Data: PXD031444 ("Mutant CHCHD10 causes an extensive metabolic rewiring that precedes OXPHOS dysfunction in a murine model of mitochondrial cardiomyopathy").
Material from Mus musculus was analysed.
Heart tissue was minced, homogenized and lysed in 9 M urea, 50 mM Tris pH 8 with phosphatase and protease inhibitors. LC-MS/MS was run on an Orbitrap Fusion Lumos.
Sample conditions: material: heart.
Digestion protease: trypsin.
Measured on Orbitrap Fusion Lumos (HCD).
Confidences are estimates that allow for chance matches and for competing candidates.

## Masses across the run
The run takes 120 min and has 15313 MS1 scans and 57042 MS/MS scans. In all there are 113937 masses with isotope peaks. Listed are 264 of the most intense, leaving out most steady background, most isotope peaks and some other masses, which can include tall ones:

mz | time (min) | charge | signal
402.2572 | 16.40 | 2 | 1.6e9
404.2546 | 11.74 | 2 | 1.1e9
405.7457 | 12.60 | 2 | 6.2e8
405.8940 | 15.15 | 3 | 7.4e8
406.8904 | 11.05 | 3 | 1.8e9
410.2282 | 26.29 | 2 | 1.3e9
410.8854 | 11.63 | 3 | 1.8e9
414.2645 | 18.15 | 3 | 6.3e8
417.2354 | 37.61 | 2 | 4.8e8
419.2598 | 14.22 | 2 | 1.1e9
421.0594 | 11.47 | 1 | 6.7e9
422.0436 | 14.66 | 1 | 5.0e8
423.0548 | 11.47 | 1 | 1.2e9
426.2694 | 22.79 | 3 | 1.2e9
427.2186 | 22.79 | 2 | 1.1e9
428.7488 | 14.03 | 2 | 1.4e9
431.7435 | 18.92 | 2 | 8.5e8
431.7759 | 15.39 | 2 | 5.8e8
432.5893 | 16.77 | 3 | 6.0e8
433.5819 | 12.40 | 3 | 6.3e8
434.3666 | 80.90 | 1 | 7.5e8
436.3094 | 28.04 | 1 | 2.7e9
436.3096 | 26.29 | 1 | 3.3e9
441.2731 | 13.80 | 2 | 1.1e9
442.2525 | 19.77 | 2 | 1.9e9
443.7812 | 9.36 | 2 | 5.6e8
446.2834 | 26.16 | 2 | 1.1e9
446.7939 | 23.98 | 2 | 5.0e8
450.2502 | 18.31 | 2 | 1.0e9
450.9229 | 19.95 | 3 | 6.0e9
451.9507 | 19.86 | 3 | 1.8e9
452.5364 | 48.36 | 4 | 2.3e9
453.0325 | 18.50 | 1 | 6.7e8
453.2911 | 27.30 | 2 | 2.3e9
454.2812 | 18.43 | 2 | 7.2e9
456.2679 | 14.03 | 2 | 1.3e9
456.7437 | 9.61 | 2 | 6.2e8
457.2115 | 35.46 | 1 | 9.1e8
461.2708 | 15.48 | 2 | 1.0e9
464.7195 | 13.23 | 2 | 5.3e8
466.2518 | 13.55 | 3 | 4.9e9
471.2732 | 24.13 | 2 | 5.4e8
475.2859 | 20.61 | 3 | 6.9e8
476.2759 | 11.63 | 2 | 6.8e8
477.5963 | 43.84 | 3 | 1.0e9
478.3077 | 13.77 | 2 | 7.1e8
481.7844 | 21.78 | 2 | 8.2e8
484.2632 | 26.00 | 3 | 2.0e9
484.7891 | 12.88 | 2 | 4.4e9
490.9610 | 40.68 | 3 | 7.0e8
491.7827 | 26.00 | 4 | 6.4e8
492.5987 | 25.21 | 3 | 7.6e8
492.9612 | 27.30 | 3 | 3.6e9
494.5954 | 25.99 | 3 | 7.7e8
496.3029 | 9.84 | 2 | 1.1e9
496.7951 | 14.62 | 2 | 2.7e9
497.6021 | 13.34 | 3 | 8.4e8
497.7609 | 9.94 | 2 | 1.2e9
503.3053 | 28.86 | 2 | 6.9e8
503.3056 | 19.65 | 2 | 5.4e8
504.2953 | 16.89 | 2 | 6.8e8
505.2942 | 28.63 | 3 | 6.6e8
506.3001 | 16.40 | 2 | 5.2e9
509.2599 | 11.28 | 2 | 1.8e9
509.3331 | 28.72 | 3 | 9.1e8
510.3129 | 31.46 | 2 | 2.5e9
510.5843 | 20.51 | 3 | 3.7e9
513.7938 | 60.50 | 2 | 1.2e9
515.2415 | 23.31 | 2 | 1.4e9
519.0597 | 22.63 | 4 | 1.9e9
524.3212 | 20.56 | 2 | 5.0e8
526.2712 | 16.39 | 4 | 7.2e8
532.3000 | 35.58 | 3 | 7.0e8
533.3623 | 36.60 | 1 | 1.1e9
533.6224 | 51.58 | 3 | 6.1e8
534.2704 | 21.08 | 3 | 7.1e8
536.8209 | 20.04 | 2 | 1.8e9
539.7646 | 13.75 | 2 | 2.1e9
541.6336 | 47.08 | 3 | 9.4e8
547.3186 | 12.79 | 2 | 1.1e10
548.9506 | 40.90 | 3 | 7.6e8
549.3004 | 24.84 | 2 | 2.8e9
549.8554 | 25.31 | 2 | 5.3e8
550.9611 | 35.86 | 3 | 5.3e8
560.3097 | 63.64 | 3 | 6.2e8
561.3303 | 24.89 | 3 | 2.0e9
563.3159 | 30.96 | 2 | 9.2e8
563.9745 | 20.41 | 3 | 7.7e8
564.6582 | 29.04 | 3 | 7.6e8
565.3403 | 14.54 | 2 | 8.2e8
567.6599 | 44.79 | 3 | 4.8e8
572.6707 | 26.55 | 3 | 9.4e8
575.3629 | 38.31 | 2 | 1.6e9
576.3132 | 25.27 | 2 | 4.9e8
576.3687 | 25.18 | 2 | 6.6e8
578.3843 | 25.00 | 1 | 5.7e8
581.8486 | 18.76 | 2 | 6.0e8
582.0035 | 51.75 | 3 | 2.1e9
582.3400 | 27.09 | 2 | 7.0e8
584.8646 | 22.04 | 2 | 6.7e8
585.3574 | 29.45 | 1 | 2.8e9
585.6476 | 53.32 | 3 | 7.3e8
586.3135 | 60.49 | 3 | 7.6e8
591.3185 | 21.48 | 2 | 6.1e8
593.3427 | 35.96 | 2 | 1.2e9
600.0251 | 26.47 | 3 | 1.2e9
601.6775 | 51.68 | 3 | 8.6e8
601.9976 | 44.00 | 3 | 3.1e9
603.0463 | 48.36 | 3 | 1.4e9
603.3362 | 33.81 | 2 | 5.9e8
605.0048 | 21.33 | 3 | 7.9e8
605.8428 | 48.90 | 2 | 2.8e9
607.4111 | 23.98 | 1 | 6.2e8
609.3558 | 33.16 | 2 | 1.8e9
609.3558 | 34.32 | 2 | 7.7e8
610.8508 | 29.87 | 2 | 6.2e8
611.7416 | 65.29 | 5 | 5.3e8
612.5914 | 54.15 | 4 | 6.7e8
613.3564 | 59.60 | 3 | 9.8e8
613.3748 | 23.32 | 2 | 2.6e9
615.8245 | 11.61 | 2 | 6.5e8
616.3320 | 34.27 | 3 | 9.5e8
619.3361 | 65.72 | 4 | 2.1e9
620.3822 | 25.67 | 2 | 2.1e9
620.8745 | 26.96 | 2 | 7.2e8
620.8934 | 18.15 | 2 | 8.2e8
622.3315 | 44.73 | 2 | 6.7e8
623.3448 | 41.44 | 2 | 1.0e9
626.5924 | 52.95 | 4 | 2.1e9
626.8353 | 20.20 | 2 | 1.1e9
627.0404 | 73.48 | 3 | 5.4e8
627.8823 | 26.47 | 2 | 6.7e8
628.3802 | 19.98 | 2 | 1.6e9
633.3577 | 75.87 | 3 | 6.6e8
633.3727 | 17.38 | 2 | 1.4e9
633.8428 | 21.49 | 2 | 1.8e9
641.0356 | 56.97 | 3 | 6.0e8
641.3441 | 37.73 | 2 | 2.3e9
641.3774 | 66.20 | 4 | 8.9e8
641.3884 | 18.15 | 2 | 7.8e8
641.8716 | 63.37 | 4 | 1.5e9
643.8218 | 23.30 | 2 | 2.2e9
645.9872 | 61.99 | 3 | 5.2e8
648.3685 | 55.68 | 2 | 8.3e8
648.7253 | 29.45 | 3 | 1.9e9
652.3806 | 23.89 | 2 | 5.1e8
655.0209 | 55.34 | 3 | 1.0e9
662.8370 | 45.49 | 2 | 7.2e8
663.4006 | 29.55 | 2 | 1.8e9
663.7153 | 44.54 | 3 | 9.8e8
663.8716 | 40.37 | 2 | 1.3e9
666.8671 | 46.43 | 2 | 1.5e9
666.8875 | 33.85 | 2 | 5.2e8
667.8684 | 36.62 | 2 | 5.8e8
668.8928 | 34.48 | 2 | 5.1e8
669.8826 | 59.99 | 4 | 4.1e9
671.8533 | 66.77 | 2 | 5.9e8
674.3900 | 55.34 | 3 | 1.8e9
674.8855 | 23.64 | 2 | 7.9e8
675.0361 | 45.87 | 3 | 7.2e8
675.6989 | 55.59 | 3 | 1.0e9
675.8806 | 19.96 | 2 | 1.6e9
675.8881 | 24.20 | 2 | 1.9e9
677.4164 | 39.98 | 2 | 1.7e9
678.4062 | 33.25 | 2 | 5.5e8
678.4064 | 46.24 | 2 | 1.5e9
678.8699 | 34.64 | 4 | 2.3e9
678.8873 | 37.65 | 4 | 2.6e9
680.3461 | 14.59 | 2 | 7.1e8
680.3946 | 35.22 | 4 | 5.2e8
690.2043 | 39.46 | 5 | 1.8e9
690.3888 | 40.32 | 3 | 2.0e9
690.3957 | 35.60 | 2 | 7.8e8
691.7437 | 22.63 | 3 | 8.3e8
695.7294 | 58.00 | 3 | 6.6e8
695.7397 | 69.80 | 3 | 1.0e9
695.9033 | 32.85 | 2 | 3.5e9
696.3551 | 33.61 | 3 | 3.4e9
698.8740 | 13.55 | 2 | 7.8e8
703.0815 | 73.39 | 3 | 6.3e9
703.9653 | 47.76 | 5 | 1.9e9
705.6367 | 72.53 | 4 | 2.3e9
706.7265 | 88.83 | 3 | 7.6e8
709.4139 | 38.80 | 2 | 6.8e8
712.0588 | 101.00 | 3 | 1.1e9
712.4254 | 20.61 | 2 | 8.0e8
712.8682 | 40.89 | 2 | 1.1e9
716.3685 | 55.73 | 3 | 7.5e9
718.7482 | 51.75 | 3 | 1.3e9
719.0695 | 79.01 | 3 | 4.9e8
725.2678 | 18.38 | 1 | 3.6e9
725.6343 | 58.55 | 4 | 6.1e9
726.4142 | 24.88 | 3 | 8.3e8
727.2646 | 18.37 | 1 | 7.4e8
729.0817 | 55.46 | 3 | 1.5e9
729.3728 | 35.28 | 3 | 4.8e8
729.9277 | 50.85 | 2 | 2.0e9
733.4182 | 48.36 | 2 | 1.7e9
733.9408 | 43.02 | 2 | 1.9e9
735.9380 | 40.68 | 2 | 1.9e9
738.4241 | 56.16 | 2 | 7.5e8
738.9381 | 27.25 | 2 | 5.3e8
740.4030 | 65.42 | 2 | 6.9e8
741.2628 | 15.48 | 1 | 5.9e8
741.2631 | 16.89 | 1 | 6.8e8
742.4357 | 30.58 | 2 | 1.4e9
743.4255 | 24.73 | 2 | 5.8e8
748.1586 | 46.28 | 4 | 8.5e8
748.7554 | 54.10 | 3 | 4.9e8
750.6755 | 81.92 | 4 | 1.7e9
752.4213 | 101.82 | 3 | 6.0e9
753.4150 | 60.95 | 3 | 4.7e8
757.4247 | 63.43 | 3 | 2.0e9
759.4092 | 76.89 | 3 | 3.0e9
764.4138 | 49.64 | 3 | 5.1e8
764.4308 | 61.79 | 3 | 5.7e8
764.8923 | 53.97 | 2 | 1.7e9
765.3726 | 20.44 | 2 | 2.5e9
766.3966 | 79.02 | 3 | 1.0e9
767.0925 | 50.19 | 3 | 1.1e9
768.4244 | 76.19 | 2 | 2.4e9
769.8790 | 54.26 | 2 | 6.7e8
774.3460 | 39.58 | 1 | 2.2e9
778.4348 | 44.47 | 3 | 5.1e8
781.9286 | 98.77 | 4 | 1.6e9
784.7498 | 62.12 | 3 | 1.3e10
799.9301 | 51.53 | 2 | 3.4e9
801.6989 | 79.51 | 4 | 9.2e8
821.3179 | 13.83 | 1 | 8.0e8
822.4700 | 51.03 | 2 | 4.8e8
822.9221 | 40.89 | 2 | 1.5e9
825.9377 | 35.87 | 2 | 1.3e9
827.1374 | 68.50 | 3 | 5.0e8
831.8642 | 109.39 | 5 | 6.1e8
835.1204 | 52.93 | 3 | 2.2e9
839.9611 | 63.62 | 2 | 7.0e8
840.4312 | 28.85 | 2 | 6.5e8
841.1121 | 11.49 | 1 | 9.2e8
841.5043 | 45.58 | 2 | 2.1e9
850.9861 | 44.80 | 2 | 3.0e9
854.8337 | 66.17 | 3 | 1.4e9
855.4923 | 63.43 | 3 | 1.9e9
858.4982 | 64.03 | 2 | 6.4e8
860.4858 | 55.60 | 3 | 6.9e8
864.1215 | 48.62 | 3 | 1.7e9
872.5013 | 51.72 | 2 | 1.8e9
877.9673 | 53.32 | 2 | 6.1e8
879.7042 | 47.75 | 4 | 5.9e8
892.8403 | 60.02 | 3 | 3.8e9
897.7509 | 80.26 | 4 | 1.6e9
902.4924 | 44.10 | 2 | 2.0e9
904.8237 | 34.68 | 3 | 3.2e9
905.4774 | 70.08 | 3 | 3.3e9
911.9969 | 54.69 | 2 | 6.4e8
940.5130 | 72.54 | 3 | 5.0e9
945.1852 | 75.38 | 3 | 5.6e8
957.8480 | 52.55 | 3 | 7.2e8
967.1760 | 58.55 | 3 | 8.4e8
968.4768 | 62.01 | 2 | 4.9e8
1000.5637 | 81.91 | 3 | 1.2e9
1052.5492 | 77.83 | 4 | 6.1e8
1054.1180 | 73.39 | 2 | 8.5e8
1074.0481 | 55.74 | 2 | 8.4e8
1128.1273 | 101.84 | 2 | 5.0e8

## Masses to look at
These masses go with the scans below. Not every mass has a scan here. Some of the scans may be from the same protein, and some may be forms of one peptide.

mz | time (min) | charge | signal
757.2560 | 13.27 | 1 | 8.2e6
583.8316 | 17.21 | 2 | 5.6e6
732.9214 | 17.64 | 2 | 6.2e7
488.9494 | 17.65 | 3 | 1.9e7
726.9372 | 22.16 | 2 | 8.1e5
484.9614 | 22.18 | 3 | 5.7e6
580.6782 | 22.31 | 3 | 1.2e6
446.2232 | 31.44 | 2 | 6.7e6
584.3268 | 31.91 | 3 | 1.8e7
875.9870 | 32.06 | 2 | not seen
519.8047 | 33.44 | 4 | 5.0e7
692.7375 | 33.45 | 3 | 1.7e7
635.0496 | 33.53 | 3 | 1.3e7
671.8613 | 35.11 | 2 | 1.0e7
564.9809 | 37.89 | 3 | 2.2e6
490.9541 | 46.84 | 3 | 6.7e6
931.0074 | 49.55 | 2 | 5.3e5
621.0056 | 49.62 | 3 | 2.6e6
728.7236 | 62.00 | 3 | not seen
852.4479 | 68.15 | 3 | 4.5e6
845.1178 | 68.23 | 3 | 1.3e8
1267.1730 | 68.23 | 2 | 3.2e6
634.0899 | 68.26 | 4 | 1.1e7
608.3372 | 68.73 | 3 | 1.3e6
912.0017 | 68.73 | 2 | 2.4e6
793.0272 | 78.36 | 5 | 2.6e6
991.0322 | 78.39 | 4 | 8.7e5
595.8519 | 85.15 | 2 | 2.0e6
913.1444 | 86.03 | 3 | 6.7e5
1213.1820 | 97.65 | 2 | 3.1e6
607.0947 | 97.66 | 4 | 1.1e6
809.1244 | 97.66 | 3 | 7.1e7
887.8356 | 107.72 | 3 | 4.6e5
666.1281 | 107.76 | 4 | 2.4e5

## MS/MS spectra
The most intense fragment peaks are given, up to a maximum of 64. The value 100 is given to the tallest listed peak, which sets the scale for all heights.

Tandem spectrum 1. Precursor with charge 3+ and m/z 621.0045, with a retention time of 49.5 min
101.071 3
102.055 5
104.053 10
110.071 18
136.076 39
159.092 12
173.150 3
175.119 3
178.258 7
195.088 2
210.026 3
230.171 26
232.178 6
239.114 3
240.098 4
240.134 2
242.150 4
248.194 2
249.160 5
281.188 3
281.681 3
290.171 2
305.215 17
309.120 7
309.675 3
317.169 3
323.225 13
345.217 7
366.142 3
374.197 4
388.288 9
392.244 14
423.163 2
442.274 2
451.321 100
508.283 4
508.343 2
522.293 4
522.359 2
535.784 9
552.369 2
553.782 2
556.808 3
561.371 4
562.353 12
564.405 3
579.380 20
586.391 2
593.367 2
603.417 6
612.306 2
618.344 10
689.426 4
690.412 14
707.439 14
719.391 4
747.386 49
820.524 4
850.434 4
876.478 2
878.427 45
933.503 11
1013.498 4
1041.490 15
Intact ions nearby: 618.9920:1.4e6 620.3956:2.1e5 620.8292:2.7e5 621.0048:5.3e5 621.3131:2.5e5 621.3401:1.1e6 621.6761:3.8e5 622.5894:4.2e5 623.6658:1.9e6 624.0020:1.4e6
Identified fragments: 101.07 imm(Q); 102.06 imm(E); 104.05 imm(M); 136.08 imm(Y); 242.15 internal IQ; 281.68 y2-NH3++; 305.22 intact tag; 392.24 b1; 451.32 y1; 561.37 y2-H2O; 562.35 y2-NH3; 579.38 y2; 618.34 b3; 689.43 y3-H2O; 690.41 y3-NH3; 707.44 y3; 719.39 a4; 747.39 b4; 820.52 y4; 850.43 a5; 878.43 b5; 1013.50 a6; 1041.49 b6
Leading candidate: [TMTpro]-SPEEMYIQQK[TMTpro], confident
Source protein: Beta-catenin-interacting protein 1 (Ctnnbip1, Q9JJN6)

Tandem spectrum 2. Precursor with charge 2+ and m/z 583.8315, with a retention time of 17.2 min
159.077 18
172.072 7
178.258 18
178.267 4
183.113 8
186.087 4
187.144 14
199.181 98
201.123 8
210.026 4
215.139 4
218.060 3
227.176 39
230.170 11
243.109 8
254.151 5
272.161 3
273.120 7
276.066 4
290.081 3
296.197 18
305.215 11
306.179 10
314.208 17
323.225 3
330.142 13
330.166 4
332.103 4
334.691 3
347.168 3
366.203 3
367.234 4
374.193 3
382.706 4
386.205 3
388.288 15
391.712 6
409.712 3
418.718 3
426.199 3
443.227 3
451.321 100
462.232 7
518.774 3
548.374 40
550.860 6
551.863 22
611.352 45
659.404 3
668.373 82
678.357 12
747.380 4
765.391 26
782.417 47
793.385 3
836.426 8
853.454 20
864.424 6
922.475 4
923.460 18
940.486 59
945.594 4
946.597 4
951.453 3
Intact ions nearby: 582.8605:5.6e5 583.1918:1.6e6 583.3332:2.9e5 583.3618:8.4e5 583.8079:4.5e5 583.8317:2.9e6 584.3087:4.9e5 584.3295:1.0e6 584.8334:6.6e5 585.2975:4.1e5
Identified fragments: 159.08 internal SA; 172.07 internal NG; 183.11 internal IS-H2O; 186.09 internal AN; 199.18 a2; 201.12 internal IS; 218.06 internal GC[Carbamidomethyl]; 227.18 b2; 243.11 internal ANG; 254.15 internal ISA-H2O; 272.16 internal ISA; 273.12 internal SAN; 296.20 b3-H2O; 305.22 intact tag; 314.21 b3; 330.14 internal SANG; 332.10 internal NGC[Carbamidomethyl]; 367.23 b4-H2O; 386.21 internal ISAN; 391.71 y4++; 418.72 y5-NH3++; 451.32 y1; 462.23 y6-NH3++; 518.77 y7-NH3++; 611.35 y2; 668.37 y3; 765.39 y4-NH3; 782.42 y4; 836.43 y5-NH3; 853.45 y5; 922.48 y6-H2O; 923.46 y6-NH3; 940.49 y6
Leading candidate: IISANGC[Carbamidomethyl]K[TMTpro], confident
Source protein: Sodium/potassium-transporting ATPase subunit alpha-1 (Atp1a1, Q8VDN2)

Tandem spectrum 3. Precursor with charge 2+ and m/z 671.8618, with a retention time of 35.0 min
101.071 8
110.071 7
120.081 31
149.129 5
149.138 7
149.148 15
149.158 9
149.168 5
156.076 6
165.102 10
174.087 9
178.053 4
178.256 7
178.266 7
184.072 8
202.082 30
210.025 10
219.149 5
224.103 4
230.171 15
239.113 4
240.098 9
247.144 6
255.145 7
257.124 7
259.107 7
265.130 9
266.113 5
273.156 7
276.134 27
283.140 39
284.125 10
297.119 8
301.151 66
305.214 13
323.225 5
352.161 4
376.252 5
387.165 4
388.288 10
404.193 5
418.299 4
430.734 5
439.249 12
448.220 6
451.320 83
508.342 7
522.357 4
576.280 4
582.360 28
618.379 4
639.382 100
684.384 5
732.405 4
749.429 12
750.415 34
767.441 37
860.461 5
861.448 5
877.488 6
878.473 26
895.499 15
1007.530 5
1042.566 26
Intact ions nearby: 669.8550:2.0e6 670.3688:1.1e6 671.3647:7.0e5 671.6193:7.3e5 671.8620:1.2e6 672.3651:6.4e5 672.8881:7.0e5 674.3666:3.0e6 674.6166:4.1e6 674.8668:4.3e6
Identified fragments: 101.07 imm(Q); 120.08 imm(F); 174.09 a2; 184.07 b2-H2O; 202.08 b2; 219.15 internal VF-CO; 247.14 internal VF; 257.12 internal QQ; 273.16 a3; 276.13 internal FQ; 283.14 b3-H2O; 284.13 b3-NH3; 301.15 b3; 305.21 intact tag; 404.19 internal FQQ; 448.22 b4; 451.32 y1; 576.28 b5; 582.36 y2; 639.38 y3; 749.43 y4-H2O; 750.42 y4-NH3; 767.44 y4; 878.47 y5-NH3; 895.50 y5; 1042.57 y6
Leading candidate: NSVFQQGMK[TMTpro], confident
Source protein: Sodium/potassium-transporting ATPase subunit alpha-1 (Atp1a1, Q8VDN2) (or a close relative)

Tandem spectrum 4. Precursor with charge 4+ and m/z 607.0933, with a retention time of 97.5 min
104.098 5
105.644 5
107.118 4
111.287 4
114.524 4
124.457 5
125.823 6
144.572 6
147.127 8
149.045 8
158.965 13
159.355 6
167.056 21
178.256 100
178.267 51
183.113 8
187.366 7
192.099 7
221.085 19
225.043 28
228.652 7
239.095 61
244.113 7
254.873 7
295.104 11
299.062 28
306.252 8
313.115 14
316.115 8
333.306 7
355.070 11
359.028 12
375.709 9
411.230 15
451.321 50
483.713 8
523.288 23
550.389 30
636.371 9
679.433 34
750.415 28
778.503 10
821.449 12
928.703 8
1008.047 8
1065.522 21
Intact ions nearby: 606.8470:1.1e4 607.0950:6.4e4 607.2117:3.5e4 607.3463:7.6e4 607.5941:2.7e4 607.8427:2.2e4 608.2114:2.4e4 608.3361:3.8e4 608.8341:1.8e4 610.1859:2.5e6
Identified fragments: 316.12 internal AED; 451.32 y1; 523.29 b2; 550.39 y2; 636.37 b3; 679.43 y3; 750.42 b4; 778.50 y4; 821.45 b5; 1065.52 b7
Leading candidate: [TMTpro]-MSINAEDVVVGDLVEVK[TMTpro], confident
Source protein: Sodium/potassium-transporting ATPase subunit alpha-1 (Atp1a1, Q8VDN2)

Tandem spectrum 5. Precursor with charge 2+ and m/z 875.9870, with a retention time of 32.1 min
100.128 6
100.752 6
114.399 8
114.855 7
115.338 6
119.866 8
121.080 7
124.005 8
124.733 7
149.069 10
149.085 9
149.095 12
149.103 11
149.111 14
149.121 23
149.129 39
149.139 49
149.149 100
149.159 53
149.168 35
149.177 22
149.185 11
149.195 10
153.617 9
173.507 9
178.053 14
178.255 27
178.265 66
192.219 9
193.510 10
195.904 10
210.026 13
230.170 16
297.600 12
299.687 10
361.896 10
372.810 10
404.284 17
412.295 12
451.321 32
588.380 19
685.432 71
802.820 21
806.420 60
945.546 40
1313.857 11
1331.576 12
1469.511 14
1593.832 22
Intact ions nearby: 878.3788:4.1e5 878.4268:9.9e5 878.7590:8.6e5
Identified fragments: 404.28 b1; 451.32 y1; 588.38 y2; 685.43 y3; 806.42 b5; 945.55 y5
Leading candidate: [TMTpro]-VTGEDPYPHK[TMTpro], confident
Source protein: Lysine--tRNA ligase (Kars1, Q99MN1)

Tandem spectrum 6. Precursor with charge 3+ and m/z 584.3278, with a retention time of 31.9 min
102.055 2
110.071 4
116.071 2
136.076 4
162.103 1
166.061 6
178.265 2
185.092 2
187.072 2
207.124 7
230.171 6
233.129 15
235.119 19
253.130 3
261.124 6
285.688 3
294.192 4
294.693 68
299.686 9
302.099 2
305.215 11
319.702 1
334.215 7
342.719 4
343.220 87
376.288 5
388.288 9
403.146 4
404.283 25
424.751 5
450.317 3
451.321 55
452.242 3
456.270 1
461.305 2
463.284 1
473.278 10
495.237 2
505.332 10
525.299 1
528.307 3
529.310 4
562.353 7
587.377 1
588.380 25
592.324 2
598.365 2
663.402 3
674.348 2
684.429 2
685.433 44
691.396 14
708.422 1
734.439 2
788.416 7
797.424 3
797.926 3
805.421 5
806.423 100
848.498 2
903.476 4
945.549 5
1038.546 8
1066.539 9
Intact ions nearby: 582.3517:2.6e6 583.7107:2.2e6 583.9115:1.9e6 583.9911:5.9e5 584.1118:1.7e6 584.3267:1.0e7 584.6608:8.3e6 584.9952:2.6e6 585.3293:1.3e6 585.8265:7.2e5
The same neutral mass as scan 5, in a different charge state and at about the same time. Shared peaks include that scan's b1, b5, y1, y2, y3 and y5.
Identified fragments: 102.06 imm(E); 110.07 imm(H); 136.08 imm(Y); 187.07 internal GE; 207.12 internal PH-CO; 233.13 internal PY-CO; 235.12 internal PH; 261.12 internal PY; 294.69 y2++; 302.10 internal GED; 305.22 intact tag; 343.22 y3++; 376.29 a1; 403.15 internal TGED; 404.28 b1; 424.75 y4++; 451.32 y1; 473.28 y5++; 495.24 internal PYPH; 505.33 b2; 562.35 b3; 588.38 y2; 663.40 a4; 674.35 y9++; 685.43 y3; 691.40 b4; 788.42 b5-H2O; 806.42 b5; 848.50 y4; 903.48 b6; 945.55 y5; 1038.55 a7; 1066.54 b7
Leading candidate: [TMTpro]-VTGEDPYPHK[TMTpro], confident
Source protein: Lysine--tRNA ligase (Kars1, Q99MN1)

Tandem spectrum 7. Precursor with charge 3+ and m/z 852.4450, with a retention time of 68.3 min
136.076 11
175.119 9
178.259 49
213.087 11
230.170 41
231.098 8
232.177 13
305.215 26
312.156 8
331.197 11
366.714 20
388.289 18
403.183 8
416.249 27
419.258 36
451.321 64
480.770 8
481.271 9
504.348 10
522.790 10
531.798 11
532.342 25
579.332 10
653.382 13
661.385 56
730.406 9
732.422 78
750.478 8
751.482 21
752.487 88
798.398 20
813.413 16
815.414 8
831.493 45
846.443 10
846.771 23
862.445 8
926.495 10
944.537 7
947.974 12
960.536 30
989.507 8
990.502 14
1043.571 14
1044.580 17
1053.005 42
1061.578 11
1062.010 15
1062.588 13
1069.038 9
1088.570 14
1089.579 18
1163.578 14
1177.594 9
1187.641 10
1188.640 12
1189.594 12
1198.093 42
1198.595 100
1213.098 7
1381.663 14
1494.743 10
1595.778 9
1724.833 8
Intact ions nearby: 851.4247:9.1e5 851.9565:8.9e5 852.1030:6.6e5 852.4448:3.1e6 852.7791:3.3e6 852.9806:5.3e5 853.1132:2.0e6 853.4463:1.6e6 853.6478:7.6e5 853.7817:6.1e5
Identified fragments: nothing assigned
Leading candidate: no confident match

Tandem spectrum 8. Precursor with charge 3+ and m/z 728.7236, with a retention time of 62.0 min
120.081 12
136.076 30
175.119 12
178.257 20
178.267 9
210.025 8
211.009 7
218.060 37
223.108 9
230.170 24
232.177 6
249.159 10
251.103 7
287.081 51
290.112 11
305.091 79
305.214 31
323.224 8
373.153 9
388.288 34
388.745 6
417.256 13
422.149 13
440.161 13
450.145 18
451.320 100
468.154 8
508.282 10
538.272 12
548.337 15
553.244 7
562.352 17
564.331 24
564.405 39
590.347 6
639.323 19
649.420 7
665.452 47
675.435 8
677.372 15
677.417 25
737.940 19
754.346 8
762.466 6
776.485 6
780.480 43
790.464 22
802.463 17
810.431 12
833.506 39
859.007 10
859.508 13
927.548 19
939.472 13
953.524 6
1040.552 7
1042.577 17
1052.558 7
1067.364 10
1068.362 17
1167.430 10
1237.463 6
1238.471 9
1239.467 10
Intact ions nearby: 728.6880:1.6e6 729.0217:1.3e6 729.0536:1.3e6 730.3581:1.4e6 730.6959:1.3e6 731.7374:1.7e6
Identified fragments: 120.08 imm(F); 136.08 imm(Y); 218.06 b2; 223.11 internal SY-CO; 251.10 internal SY; 287.08 b3-H2O; 305.09 b3; 305.21 intact tag; 440.16 a4; 450.15 b4-H2O; 451.32 y1; 468.15 b4; 548.34 internal K[TMTpro]D; 562.35 internal EK[TMTpro]; 564.41 y2; 665.45 y3; 675.44 internal LEK[TMTpro]; 737.94 y7++; 762.47 y4-H2O; 780.48 y4; 790.46 internal LEK[TMTpro]D; 802.46 y8++; 810.43 internal K[TMTpro]DFD; 859.01 y9++; 859.51 y9++ isotope; 927.55 y5; 1042.58 y6
Leading candidate: C[Carbamidomethyl]GSYLEK[TMTpro]DFDTLK[TMTpro], confident
Source protein: Dysferlin (Dysf, Q9ESD7)

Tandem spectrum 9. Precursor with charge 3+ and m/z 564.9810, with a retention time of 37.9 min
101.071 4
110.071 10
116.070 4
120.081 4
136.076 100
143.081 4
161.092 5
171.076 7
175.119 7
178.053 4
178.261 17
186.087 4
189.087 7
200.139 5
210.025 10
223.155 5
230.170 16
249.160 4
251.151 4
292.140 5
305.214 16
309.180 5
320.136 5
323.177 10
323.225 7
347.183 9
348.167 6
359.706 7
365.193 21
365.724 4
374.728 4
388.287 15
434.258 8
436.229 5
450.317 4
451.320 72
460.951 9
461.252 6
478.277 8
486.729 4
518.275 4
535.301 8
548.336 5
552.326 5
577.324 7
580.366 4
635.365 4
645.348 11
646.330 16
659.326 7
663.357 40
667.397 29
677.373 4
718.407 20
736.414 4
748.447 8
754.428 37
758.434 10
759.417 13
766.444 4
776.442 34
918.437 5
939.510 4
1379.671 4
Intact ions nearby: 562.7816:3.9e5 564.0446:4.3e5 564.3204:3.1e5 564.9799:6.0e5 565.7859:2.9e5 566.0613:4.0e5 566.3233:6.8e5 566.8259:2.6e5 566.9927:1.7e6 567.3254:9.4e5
Identified fragments: 101.07 a1; 110.07 imm(H); 136.08 imm(Y); 161.09 internal ST-CO; 171.08 internal ST-H2O; 186.09 internal GQ; 189.09 internal ST; 200.14 a2; 223.16 internal HI-CO; 251.15 internal HI; 305.21 intact tag; 323.18 b6-H2O++; 347.18 b3-H2O; 348.17 b3-NH3; 365.19 b3; 436.23 internal HIGQ; 451.32 y1; 461.25 b4-NH3; 478.28 b4; 518.28 b5-NH3; 535.30 b5; 548.34 y2-H2O; 635.37 a6; 645.35 b6-H2O; 646.33 b6-NH3; 663.36 b6; 667.40 y3; 736.41 y4-H2O; 748.45 a7; 754.43 y4; 758.43 b7-H2O; 759.42 b7-NH3; 776.44 b7; 939.51 b8
Leading candidate: QVHIGQLYSTDK[TMTpro], confident
Source protein: LYR motif-containing protein 4 (Lyrm4, Q8K215)

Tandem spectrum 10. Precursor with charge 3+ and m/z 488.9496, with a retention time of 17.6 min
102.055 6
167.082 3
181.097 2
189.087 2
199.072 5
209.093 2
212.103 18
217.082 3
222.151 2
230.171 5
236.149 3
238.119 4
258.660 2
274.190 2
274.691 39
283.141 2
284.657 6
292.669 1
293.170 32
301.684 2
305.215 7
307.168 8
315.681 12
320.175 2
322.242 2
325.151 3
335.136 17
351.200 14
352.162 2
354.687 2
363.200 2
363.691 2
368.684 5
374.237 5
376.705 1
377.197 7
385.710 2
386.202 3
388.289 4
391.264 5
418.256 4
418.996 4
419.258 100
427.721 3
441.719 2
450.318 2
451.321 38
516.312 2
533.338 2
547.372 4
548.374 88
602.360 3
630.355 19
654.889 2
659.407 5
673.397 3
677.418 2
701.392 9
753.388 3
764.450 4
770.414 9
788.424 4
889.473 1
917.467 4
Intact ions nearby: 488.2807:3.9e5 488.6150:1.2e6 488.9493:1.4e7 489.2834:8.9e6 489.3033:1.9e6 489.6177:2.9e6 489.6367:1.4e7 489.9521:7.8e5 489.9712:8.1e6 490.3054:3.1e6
Identified fragments: 102.06 imm(E); 189.09 internal SE-CO; 199.07 internal SE-H2O; 212.10 internal PN; 217.08 internal SE; 274.69 y2++; 283.14 internal PNA; 305.22 intact tag; 391.26 a1; 419.26 b1; 451.32 y1; 516.31 b2; 548.37 y2; 602.36 a3; 630.36 b3; 659.41 y3-H2O; 673.40 a4; 677.42 y3; 701.39 b4; 764.45 y4; 770.41 b5-H2O; 788.42 b5; 889.47 a6; 917.47 b6
Leading candidate: [TMTpro]-NPNASEPK[TMTpro], confident
Source protein: Sodium/potassium-transporting ATPase subunit alpha-1 (Atp1a1, Q8VDN2)

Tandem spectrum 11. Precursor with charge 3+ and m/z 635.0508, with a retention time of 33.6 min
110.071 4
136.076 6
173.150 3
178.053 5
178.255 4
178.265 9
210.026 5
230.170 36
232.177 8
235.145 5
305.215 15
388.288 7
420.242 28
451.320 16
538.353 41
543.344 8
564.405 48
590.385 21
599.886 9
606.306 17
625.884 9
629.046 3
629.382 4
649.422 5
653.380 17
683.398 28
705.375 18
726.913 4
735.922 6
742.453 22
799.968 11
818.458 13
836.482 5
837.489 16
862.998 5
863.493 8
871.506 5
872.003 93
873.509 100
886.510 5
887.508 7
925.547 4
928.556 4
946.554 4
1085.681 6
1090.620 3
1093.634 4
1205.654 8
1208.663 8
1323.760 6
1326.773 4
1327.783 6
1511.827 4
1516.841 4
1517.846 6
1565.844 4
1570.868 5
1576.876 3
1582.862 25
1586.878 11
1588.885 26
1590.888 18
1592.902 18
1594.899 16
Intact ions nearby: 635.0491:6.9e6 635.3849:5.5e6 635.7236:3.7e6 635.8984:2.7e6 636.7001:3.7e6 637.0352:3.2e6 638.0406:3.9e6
Identified fragments: 305.22 intact tag; 420.24 b1; 451.32 y1; 538.35 y2; 543.34 y4++; 599.89 y5++; 606.31 b3; 625.88 b6++; 629.05 precursor-H2O+++; 629.38 precursor-H2O+++ isotope; 649.42 y6++; 653.38 y3; 683.40 b7++; 705.38 b4; 726.91 b8++; 742.45 y8++; 818.46 b5; 1085.68 y4
Leading candidate: [TMTpro]-DGEVIK[TMTpro]DSK[TMTpro], confident
Source protein: Glial fibrillary acidic protein (Gfap, P03995)

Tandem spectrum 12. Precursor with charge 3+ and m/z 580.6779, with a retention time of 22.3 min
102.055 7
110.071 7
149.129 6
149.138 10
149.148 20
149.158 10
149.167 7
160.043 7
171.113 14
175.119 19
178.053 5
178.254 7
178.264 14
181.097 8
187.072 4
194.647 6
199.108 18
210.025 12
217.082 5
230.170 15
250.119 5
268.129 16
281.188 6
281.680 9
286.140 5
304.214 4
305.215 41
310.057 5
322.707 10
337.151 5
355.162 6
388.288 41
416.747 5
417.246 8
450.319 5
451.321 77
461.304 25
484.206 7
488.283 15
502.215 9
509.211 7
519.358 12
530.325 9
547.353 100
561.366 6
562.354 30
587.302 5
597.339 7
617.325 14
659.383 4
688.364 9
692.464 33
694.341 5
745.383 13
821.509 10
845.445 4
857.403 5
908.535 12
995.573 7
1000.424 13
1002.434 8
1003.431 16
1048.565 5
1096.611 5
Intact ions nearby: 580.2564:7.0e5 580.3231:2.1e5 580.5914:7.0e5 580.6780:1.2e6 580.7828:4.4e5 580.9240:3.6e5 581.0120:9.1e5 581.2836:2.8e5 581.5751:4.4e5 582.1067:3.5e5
Identified fragments: 102.06 imm(E); 268.13 internal PTS-H2O; 281.68 y2-NH3++; 286.14 internal PTS; 305.22 intact tag; 322.71 b3++; 416.75 b5++; 451.32 y1; 502.22 internal PTSSE; 519.36 a2; 530.33 b2-NH3; 547.35 b2; 561.37 y2-H2O; 562.35 y2-NH3; 597.34 y8++; 692.46 y3; 821.51 y4; 908.54 y5; 995.57 y6; 1048.57 b7; 1096.61 y7
Leading candidate: NK[TMTpro]PTSSELQK[TMTpro], confident
Source protein: Peptidyl-glycine alpha-amidating monooxygenase (Pam, P97467)

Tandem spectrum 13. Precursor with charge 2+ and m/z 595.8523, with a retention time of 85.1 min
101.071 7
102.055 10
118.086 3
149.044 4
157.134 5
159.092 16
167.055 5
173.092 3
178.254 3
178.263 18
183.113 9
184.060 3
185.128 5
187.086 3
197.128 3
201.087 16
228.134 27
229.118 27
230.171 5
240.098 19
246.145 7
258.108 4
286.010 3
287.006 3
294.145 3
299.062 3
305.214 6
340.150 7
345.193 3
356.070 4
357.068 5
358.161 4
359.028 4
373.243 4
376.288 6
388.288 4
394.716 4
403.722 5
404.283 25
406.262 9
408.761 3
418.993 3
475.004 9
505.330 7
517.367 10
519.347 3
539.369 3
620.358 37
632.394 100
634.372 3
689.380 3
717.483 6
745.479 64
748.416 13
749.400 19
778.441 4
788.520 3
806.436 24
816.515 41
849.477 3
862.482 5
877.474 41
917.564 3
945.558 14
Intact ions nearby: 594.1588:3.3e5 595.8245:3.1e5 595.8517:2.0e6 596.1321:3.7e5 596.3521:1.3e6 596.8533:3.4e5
Identified fragments: 101.07 imm(Q); 102.06 imm(E); 118.09 y1; 157.13 internal LA-CO; 173.09 internal AE-CO; 185.13 internal LA; 201.09 internal AE; 228.13 y2-H2O; 229.12 y2-NH3; 240.10 internal EQ-H2O; 246.15 y2; 258.11 internal EQ; 305.21 intact tag; 358.16 y3-NH3; 376.29 a1; 404.28 b1; 517.37 b2; 632.39 b3; 717.48 a4; 745.48 b4; 788.52 a5; 816.52 b5; 917.56 a6; 945.56 b6
Leading candidate: [TMTpro]-VLDLAEQV, confident
Source protein: Splicing factor 45 (Rbm17, Q8JZX4)

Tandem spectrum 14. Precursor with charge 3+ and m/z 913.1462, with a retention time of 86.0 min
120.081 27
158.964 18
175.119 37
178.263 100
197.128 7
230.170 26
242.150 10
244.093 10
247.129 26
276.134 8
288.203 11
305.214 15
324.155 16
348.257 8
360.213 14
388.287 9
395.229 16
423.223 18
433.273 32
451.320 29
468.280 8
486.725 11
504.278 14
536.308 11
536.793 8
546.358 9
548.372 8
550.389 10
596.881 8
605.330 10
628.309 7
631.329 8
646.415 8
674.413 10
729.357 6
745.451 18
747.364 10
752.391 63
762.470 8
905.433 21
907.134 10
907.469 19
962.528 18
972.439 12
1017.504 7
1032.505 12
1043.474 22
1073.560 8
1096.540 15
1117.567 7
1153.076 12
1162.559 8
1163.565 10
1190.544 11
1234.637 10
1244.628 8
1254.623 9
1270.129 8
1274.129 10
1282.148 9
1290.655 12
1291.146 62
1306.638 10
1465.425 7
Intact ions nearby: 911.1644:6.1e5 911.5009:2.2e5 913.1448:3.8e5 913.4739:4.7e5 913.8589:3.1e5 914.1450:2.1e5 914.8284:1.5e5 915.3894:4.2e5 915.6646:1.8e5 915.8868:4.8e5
Identified fragments: 175.12 y1; 305.21 intact tag; 433.27 b1; 504.28 y4; 546.36 b2; 631.33 y11++; 646.42 a3; 674.41 b3; 729.36 y6-H2O; 745.45 b4; 747.36 y6; 752.39 y13++; 905.43 y8; 907.13 precursor-H2O+++; 907.47 precursor-NH3+++; 1032.51 y18++; 1096.54 y19++; 1117.57 b17++; 1153.08 y20++; 1234.64 b8; 1244.63 y11-NH3; 1282.15 b20++
Leading candidate: [TMTpro]-QLQALTC[Carbamidomethyl]DLESLRGTNESLER, confident
Source protein: Glial fibrillary acidic protein (Gfap, P03995)

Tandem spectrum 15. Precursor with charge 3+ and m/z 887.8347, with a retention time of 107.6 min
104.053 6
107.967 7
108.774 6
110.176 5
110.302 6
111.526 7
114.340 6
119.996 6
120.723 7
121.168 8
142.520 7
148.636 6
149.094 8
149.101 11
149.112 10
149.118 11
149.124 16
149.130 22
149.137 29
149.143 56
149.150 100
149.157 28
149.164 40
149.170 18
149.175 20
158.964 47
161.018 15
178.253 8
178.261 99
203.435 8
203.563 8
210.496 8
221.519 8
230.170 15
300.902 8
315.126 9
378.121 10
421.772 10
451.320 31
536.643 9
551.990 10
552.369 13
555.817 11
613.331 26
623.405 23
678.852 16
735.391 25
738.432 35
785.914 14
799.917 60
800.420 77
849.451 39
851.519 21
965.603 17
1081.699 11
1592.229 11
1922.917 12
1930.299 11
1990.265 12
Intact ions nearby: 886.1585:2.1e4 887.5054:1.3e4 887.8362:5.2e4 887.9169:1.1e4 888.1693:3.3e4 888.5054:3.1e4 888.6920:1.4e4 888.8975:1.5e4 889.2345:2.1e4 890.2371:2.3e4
Identified fragments: 104.05 imm(M); 451.32 y1; 552.37 y2; 555.82 b4++; 613.33 b5++; 623.41 y3; 678.85 b6++; 735.39 b7++; 738.43 y4; 799.92 b8++; 800.42 b8++ isotope; 849.45 b9++; 851.52 y5
Leading candidate: [TMTpro]-DK[TMTpro]EEDMLEVLLDATK[TMTpro], confident
Source protein: Tenascin-R (Tnr, Q8BYI9)

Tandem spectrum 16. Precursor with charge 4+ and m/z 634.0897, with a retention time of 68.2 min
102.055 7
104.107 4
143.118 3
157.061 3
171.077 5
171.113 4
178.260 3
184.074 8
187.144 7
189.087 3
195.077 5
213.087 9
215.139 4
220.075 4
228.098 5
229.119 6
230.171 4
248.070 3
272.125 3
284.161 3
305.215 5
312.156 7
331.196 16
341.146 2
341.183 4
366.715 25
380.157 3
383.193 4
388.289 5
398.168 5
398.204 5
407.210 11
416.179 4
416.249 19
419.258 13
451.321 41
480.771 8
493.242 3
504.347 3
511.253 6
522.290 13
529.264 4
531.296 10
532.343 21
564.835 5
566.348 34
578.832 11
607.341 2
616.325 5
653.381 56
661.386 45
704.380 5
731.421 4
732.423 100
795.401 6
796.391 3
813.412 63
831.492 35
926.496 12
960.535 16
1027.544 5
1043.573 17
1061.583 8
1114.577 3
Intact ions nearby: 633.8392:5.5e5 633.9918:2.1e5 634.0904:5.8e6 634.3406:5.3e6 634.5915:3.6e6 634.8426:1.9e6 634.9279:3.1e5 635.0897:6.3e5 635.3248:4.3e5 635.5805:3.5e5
Identified fragments: 102.06 imm(E); 143.12 internal AV-CO; 171.08 internal ST-H2O; 171.11 internal AV; 187.14 internal TL-CO; 189.09 internal ST; 215.14 internal TL; 220.08 internal C[Carbamidomethyl]S-CO; 229.12 internal VE; 248.07 internal C[Carbamidomethyl]S; 305.22 intact tag; 398.20 y4-H2O++; 407.21 y4++; 419.26 b1; 451.32 y1; 504.35 a2; 532.34 b2; 566.35 y2; 653.38 y3; 661.39 b3; 732.42 b4; 795.40 y4-H2O; 796.39 y4-NH3; 813.41 y4; 831.49 b5; 926.50 y5; 960.54 b6; 1027.54 y6; 1043.57 b7-H2O; 1061.58 b7; 1114.58 y7
Leading candidate: [TMTpro]-NLEAVETLGSTSTIC[Carbamidomethyl]SDK[TMTpro], confident
Source protein: Sodium/potassium-transporting ATPase subunit alpha-1 (Atp1a1, Q8VDN2) (or a close relative)

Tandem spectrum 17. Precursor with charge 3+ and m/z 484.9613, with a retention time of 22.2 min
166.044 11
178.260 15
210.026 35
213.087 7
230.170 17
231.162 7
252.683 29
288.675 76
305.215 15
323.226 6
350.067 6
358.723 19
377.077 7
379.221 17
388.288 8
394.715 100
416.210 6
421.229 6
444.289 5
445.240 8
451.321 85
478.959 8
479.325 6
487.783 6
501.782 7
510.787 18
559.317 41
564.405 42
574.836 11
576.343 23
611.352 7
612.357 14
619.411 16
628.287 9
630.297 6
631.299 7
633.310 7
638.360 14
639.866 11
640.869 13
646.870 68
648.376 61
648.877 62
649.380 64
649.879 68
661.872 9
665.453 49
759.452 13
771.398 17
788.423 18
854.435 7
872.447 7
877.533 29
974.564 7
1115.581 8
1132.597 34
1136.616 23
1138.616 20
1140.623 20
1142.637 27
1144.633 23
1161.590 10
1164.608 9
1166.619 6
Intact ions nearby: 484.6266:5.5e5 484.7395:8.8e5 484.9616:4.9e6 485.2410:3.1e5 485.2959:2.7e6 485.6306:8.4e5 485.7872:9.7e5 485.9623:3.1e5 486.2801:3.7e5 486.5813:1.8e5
Identified fragments: 231.16 b1++; 288.68 b2++; 305.22 intact tag; 394.72 b4++; 445.24 b5++; 451.32 y1; 478.96 precursor-H2O+++; 487.78 y6-H2O++; 501.78 b6++; 559.32 b2-NH3; 564.41 y2; 576.34 b2; 665.45 y3; 771.40 b4-NH3; 788.42 b4; 872.45 b5-NH3; 877.53 y5
Leading candidate: [TMTpro]-RDPDTLK[TMTpro], confident
Source protein: Inositol monophosphatase 2 (Impa2, Q91UZ5)

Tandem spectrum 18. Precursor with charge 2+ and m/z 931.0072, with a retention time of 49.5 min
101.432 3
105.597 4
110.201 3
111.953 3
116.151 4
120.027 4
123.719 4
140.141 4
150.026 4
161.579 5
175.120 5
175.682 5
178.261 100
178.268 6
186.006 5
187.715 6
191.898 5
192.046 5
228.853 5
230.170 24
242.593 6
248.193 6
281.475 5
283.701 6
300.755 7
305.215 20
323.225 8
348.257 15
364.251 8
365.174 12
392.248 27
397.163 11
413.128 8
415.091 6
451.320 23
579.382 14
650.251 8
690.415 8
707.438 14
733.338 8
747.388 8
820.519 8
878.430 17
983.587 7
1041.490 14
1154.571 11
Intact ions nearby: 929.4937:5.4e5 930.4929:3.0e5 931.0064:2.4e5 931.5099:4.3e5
The same neutral mass as scan 1, in a different charge state and at about the same time. Recurring here: scan 1's b1, b4, b5, b6, y1, y2, y3 and y4.
Identified fragments: 305.22 intact tag; 364.25 a1; 392.25 b1; 451.32 y1; 579.38 y2; 650.25 internal PEEMY; 690.42 y3-NH3; 707.44 y3; 747.39 b4; 820.52 y4; 878.43 b5; 983.59 y5; 1041.49 b6; 1154.57 b7
Leading candidate: [TMTpro]-SPEEMYIQQK[TMTpro], confident
Source protein: Beta-catenin-interacting protein 1 (Ctnnbip1, Q9JJN6)

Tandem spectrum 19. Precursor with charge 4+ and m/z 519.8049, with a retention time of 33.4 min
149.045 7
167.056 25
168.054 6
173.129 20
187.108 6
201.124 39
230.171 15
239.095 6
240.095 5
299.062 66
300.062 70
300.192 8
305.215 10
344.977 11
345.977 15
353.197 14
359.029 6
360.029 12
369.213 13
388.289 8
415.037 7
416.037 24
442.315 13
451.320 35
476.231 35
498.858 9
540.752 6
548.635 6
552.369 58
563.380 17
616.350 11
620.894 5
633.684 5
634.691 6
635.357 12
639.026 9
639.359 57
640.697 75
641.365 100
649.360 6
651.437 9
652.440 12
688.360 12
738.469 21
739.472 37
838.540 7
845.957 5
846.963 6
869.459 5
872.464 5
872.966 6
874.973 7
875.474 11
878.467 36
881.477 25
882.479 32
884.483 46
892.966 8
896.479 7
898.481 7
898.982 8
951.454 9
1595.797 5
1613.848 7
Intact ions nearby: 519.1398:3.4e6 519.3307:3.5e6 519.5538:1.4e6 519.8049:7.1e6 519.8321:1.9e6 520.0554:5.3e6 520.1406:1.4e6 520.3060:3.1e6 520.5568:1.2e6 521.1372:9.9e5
Identified fragments: 305.22 intact tag; 353.20 b3++; 442.32 y2++; 451.32 y1; 476.23 b5++; 498.86 y3++; 540.75 b6++; 563.38 y4++; 620.89 y5++; 688.36 b3-NH3; 951.45 b5
Leading candidate: [TMTpro]-ERDMDELK[TMTpro]K[TMTpro], probable
Source protein: Sodium/potassium-transporting ATPase subunit alpha-1 (Atp1a1, Q8VDN2)

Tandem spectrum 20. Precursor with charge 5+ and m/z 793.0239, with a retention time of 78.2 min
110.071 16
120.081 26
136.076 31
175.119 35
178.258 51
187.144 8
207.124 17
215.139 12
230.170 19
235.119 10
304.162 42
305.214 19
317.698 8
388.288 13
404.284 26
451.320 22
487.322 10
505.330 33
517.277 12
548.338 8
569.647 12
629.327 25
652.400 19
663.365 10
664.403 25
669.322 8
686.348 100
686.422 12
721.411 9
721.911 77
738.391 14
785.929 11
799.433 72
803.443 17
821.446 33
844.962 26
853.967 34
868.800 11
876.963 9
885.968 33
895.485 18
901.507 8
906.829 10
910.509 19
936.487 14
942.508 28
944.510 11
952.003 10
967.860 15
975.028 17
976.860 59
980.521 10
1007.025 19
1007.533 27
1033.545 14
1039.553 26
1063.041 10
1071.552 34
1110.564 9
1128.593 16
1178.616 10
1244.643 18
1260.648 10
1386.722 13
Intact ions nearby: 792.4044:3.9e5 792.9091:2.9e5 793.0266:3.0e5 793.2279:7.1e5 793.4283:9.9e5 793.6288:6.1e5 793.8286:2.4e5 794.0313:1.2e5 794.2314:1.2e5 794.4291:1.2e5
Identified fragments: 110.07 imm(H); 120.08 imm(F); 136.08 imm(Y); 175.12 y1; 187.14 internal TI-CO; 207.12 internal PH-CO; 215.14 internal TI; 235.12 internal PH; 304.16 y2; 305.21 intact tag; 404.28 b1; 487.32 b2-H2O; 505.33 b2; 517.28 y9++; 548.34 internal DK[TMTpro]; 629.33 y5; 652.40 b3; 663.37 internal DK[TMTpro]D; 664.40 b6++; 669.32 y6-NH3; 686.35 y6; 721.91 b7++; 785.93 y14++; 799.43 y7; 803.44 b8++; 821.45 y15++; 844.96 b9-H2O++; 853.97 b9++; 868.80 b17+++; 876.96 y16-H2O++; 885.97 y16++; 895.49 b5; 901.51 b10-H2O++; 910.51 b10++; 936.49 y8; 942.51 y17++; 975.03 b11++; 976.86 b20+++; 1007.03 y18++; 1007.53 y18++ isotope; 1033.55 y9; 1039.55 b12++; 1063.04 y19-NH3++; 1071.55 y19++; 1178.62 y21++; 1244.64 y11
Leading candidate: [TMTpro]-VTFQDK[TMTpro]DYTIEEIEAGRLPNPHLGPVEER, confident
Source protein: Dysferlin (Dysf, Q9ESD7)

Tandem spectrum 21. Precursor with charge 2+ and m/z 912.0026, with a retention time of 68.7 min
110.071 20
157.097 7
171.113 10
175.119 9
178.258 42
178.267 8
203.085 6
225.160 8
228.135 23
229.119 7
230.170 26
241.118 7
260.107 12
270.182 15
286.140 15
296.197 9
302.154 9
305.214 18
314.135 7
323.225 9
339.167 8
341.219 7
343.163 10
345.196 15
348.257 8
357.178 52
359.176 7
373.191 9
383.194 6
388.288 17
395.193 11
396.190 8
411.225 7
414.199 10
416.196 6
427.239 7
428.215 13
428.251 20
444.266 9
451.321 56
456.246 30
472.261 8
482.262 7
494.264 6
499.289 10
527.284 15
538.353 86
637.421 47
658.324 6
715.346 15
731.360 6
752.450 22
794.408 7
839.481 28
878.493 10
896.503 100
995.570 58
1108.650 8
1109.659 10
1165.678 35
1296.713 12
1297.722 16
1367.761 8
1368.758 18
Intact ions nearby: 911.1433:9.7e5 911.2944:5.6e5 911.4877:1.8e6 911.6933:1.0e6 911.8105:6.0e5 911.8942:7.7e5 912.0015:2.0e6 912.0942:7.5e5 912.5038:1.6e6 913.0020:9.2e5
Identified fragments: 157.10 internal GV; 171.11 internal IG; 203.09 internal AM; 228.14 internal GVA; 229.12 internal DI; 260.11 internal AMG; 270.18 internal IGV; 286.14 internal DIG; 302.15 internal VAM; 305.21 intact tag; 339.17 b4-H2O; 341.22 internal IGVA; 357.18 b4; 359.18 internal GVAM; 373.19 internal AMGI; 428.25 a5; 451.32 y1; 456.25 b5; 499.29 a6; 527.28 b6; 538.35 y2; 637.42 y3; 658.32 b7; 715.35 b8; 752.45 y4; 839.48 y5; 878.49 y6-H2O; 896.50 y6; 995.57 y7; 1108.65 y8; 1109.66 y8 isotope; 1165.68 y9; 1296.71 y10; 1297.72 y10 isotope; 1367.76 y11
Leading candidate: ADIGVAMGIVGSDVSK[TMTpro], confident
Source protein: Sodium/potassium-transporting ATPase subunit alpha-1 (Atp1a1, Q8VDN2)

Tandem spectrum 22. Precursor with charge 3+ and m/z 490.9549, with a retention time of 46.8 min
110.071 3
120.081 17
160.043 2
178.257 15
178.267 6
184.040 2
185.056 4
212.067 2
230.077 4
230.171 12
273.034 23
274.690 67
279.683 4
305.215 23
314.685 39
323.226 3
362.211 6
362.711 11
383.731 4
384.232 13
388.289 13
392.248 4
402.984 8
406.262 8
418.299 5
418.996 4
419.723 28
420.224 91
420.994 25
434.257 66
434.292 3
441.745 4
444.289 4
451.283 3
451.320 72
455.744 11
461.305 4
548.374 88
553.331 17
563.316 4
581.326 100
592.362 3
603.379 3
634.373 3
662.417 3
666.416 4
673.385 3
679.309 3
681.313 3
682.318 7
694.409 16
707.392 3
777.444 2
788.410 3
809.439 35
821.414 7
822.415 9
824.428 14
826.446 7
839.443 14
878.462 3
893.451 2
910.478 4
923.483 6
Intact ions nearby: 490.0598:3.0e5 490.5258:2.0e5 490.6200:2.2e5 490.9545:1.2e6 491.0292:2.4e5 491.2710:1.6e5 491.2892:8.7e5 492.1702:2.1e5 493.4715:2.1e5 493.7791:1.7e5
Identified fragments: 120.08 imm(F); 230.08 internal DN; 274.69 y2++; 305.22 intact tag; 406.26 a1; 434.26 b1; 434.29 y1-NH3; 451.32 y1; 548.37 y2; 553.33 a2; 563.32 b2-H2O; 581.33 b2; 662.42 y3; 666.42 a3; 694.41 b3; 777.44 y4; 809.44 b4; 923.48 b5
Leading candidate: [TMTpro]-EFIDNPK[TMTpro], confident
Source protein: Mitochondrial chaperone BCS1 (Bcs1l, Q9CZP5)

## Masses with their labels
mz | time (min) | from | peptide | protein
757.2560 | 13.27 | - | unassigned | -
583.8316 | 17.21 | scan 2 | IISANGC[Carbamidomethyl]K[TMTpro] | Atp1a1
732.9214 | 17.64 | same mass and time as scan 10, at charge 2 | [TMTpro]-NPNASEPK[TMTpro] | Atp1a1
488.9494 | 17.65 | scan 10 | [TMTpro]-NPNASEPK[TMTpro] | Atp1a1
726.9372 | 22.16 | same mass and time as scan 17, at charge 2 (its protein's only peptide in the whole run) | [TMTpro]-RDPDTLK[TMTpro] | Impa2 (rests on one peptide)
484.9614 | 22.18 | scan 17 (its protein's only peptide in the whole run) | [TMTpro]-RDPDTLK[TMTpro] | Impa2 (rests on one peptide)
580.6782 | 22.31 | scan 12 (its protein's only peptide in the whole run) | NK[TMTpro]PTSSELQK[TMTpro] | Pam (rests on one peptide)
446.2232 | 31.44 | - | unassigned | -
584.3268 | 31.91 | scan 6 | [TMTpro]-VTGEDPYPHK[TMTpro] | Kars1
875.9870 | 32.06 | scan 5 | [TMTpro]-VTGEDPYPHK[TMTpro] | Kars1
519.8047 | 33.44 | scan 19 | [TMTpro]-ERDMDELK[TMTpro]K[TMTpro] | Atp1a1
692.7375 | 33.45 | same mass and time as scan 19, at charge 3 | [TMTpro]-ERDMDELK[TMTpro]K[TMTpro] | Atp1a1
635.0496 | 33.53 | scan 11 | [TMTpro]-DGEVIK[TMTpro]DSK[TMTpro] | Gfap
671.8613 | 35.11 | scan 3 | NSVFQQGMK[TMTpro] | Atp1a1 (or a close relative)
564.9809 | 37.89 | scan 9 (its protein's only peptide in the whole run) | QVHIGQLYSTDK[TMTpro] | Lyrm4 (rests on one peptide)
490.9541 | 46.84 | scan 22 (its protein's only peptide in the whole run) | [TMTpro]-EFIDNPK[TMTpro] | Bcs1l (rests on one peptide)
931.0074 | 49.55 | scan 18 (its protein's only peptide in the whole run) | [TMTpro]-SPEEMYIQQK[TMTpro] | Ctnnbip1 (rests on one peptide)
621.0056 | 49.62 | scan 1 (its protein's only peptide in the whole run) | [TMTpro]-SPEEMYIQQK[TMTpro] | Ctnnbip1 (rests on one peptide)
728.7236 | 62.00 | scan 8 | C[Carbamidomethyl]GSYLEK[TMTpro]DFDTLK[TMTpro] | Dysf
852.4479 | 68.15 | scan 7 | unassigned | -
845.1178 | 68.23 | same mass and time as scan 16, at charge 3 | [TMTpro]-NLEAVETLGSTSTIC[Carbamidomethyl]SDK[TMTpro] | Atp1a1 (or a close relative)
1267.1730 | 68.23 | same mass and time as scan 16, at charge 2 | [TMTpro]-NLEAVETLGSTSTIC[Carbamidomethyl]SDK[TMTpro] | Atp1a1 (or a close relative)
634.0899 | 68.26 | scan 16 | [TMTpro]-NLEAVETLGSTSTIC[Carbamidomethyl]SDK[TMTpro] | Atp1a1 (or a close relative)
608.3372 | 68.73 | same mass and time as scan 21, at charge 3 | ADIGVAMGIVGSDVSK[TMTpro] | Atp1a1
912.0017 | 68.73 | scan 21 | ADIGVAMGIVGSDVSK[TMTpro] | Atp1a1
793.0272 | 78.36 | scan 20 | [TMTpro]-VTFQDK[TMTpro]DYTIEEIEAGRLPNPHLGPVEER | Dysf
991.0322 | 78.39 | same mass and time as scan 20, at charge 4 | [TMTpro]-VTFQDK[TMTpro]DYTIEEIEAGRLPNPHLGPVEER | Dysf
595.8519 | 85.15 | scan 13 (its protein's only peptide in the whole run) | [TMTpro]-VLDLAEQV | Rbm17 (rests on one peptide)
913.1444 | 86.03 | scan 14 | [TMTpro]-QLQALTC[Carbamidomethyl]DLESLRGTNESLER | Gfap
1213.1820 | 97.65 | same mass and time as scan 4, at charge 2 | [TMTpro]-MSINAEDVVVGDLVEVK[TMTpro] | Atp1a1
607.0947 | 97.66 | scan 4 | [TMTpro]-MSINAEDVVVGDLVEVK[TMTpro] | Atp1a1
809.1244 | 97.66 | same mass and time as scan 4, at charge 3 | [TMTpro]-MSINAEDVVVGDLVEVK[TMTpro] | Atp1a1
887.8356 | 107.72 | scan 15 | [TMTpro]-DK[TMTpro]EEDMLEVLLDATK[TMTpro] | Tnr
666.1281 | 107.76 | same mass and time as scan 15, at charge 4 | [TMTpro]-DK[TMTpro]EEDMLEVLLDATK[TMTpro] | Tnr

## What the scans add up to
- Scans 2, 3, 4, 10, 16, 19 and 21: 7 peptides of Sodium/potassium-transporting ATPase subunit alpha-1 (Atp1a1, Q8VDN2). These scans cover residues 29-37, 178-194, 205-212, 360-377, 495-502, 728-743 and 942-950 of its 1023 residues. 2 of the peptides could also come from a close relative.
- Scans 8 and 20: 2 peptides of Dysferlin (Dysf, Q9ESD7). These scans cover residues 1501-1513 and 1731-1759 of its 2090 residues.
- Scans 11 and 14: 2 peptides of Glial fibrillary acidic protein (Gfap, P03995). These scans cover residues 285-305 and 414-422 of its 430 residues.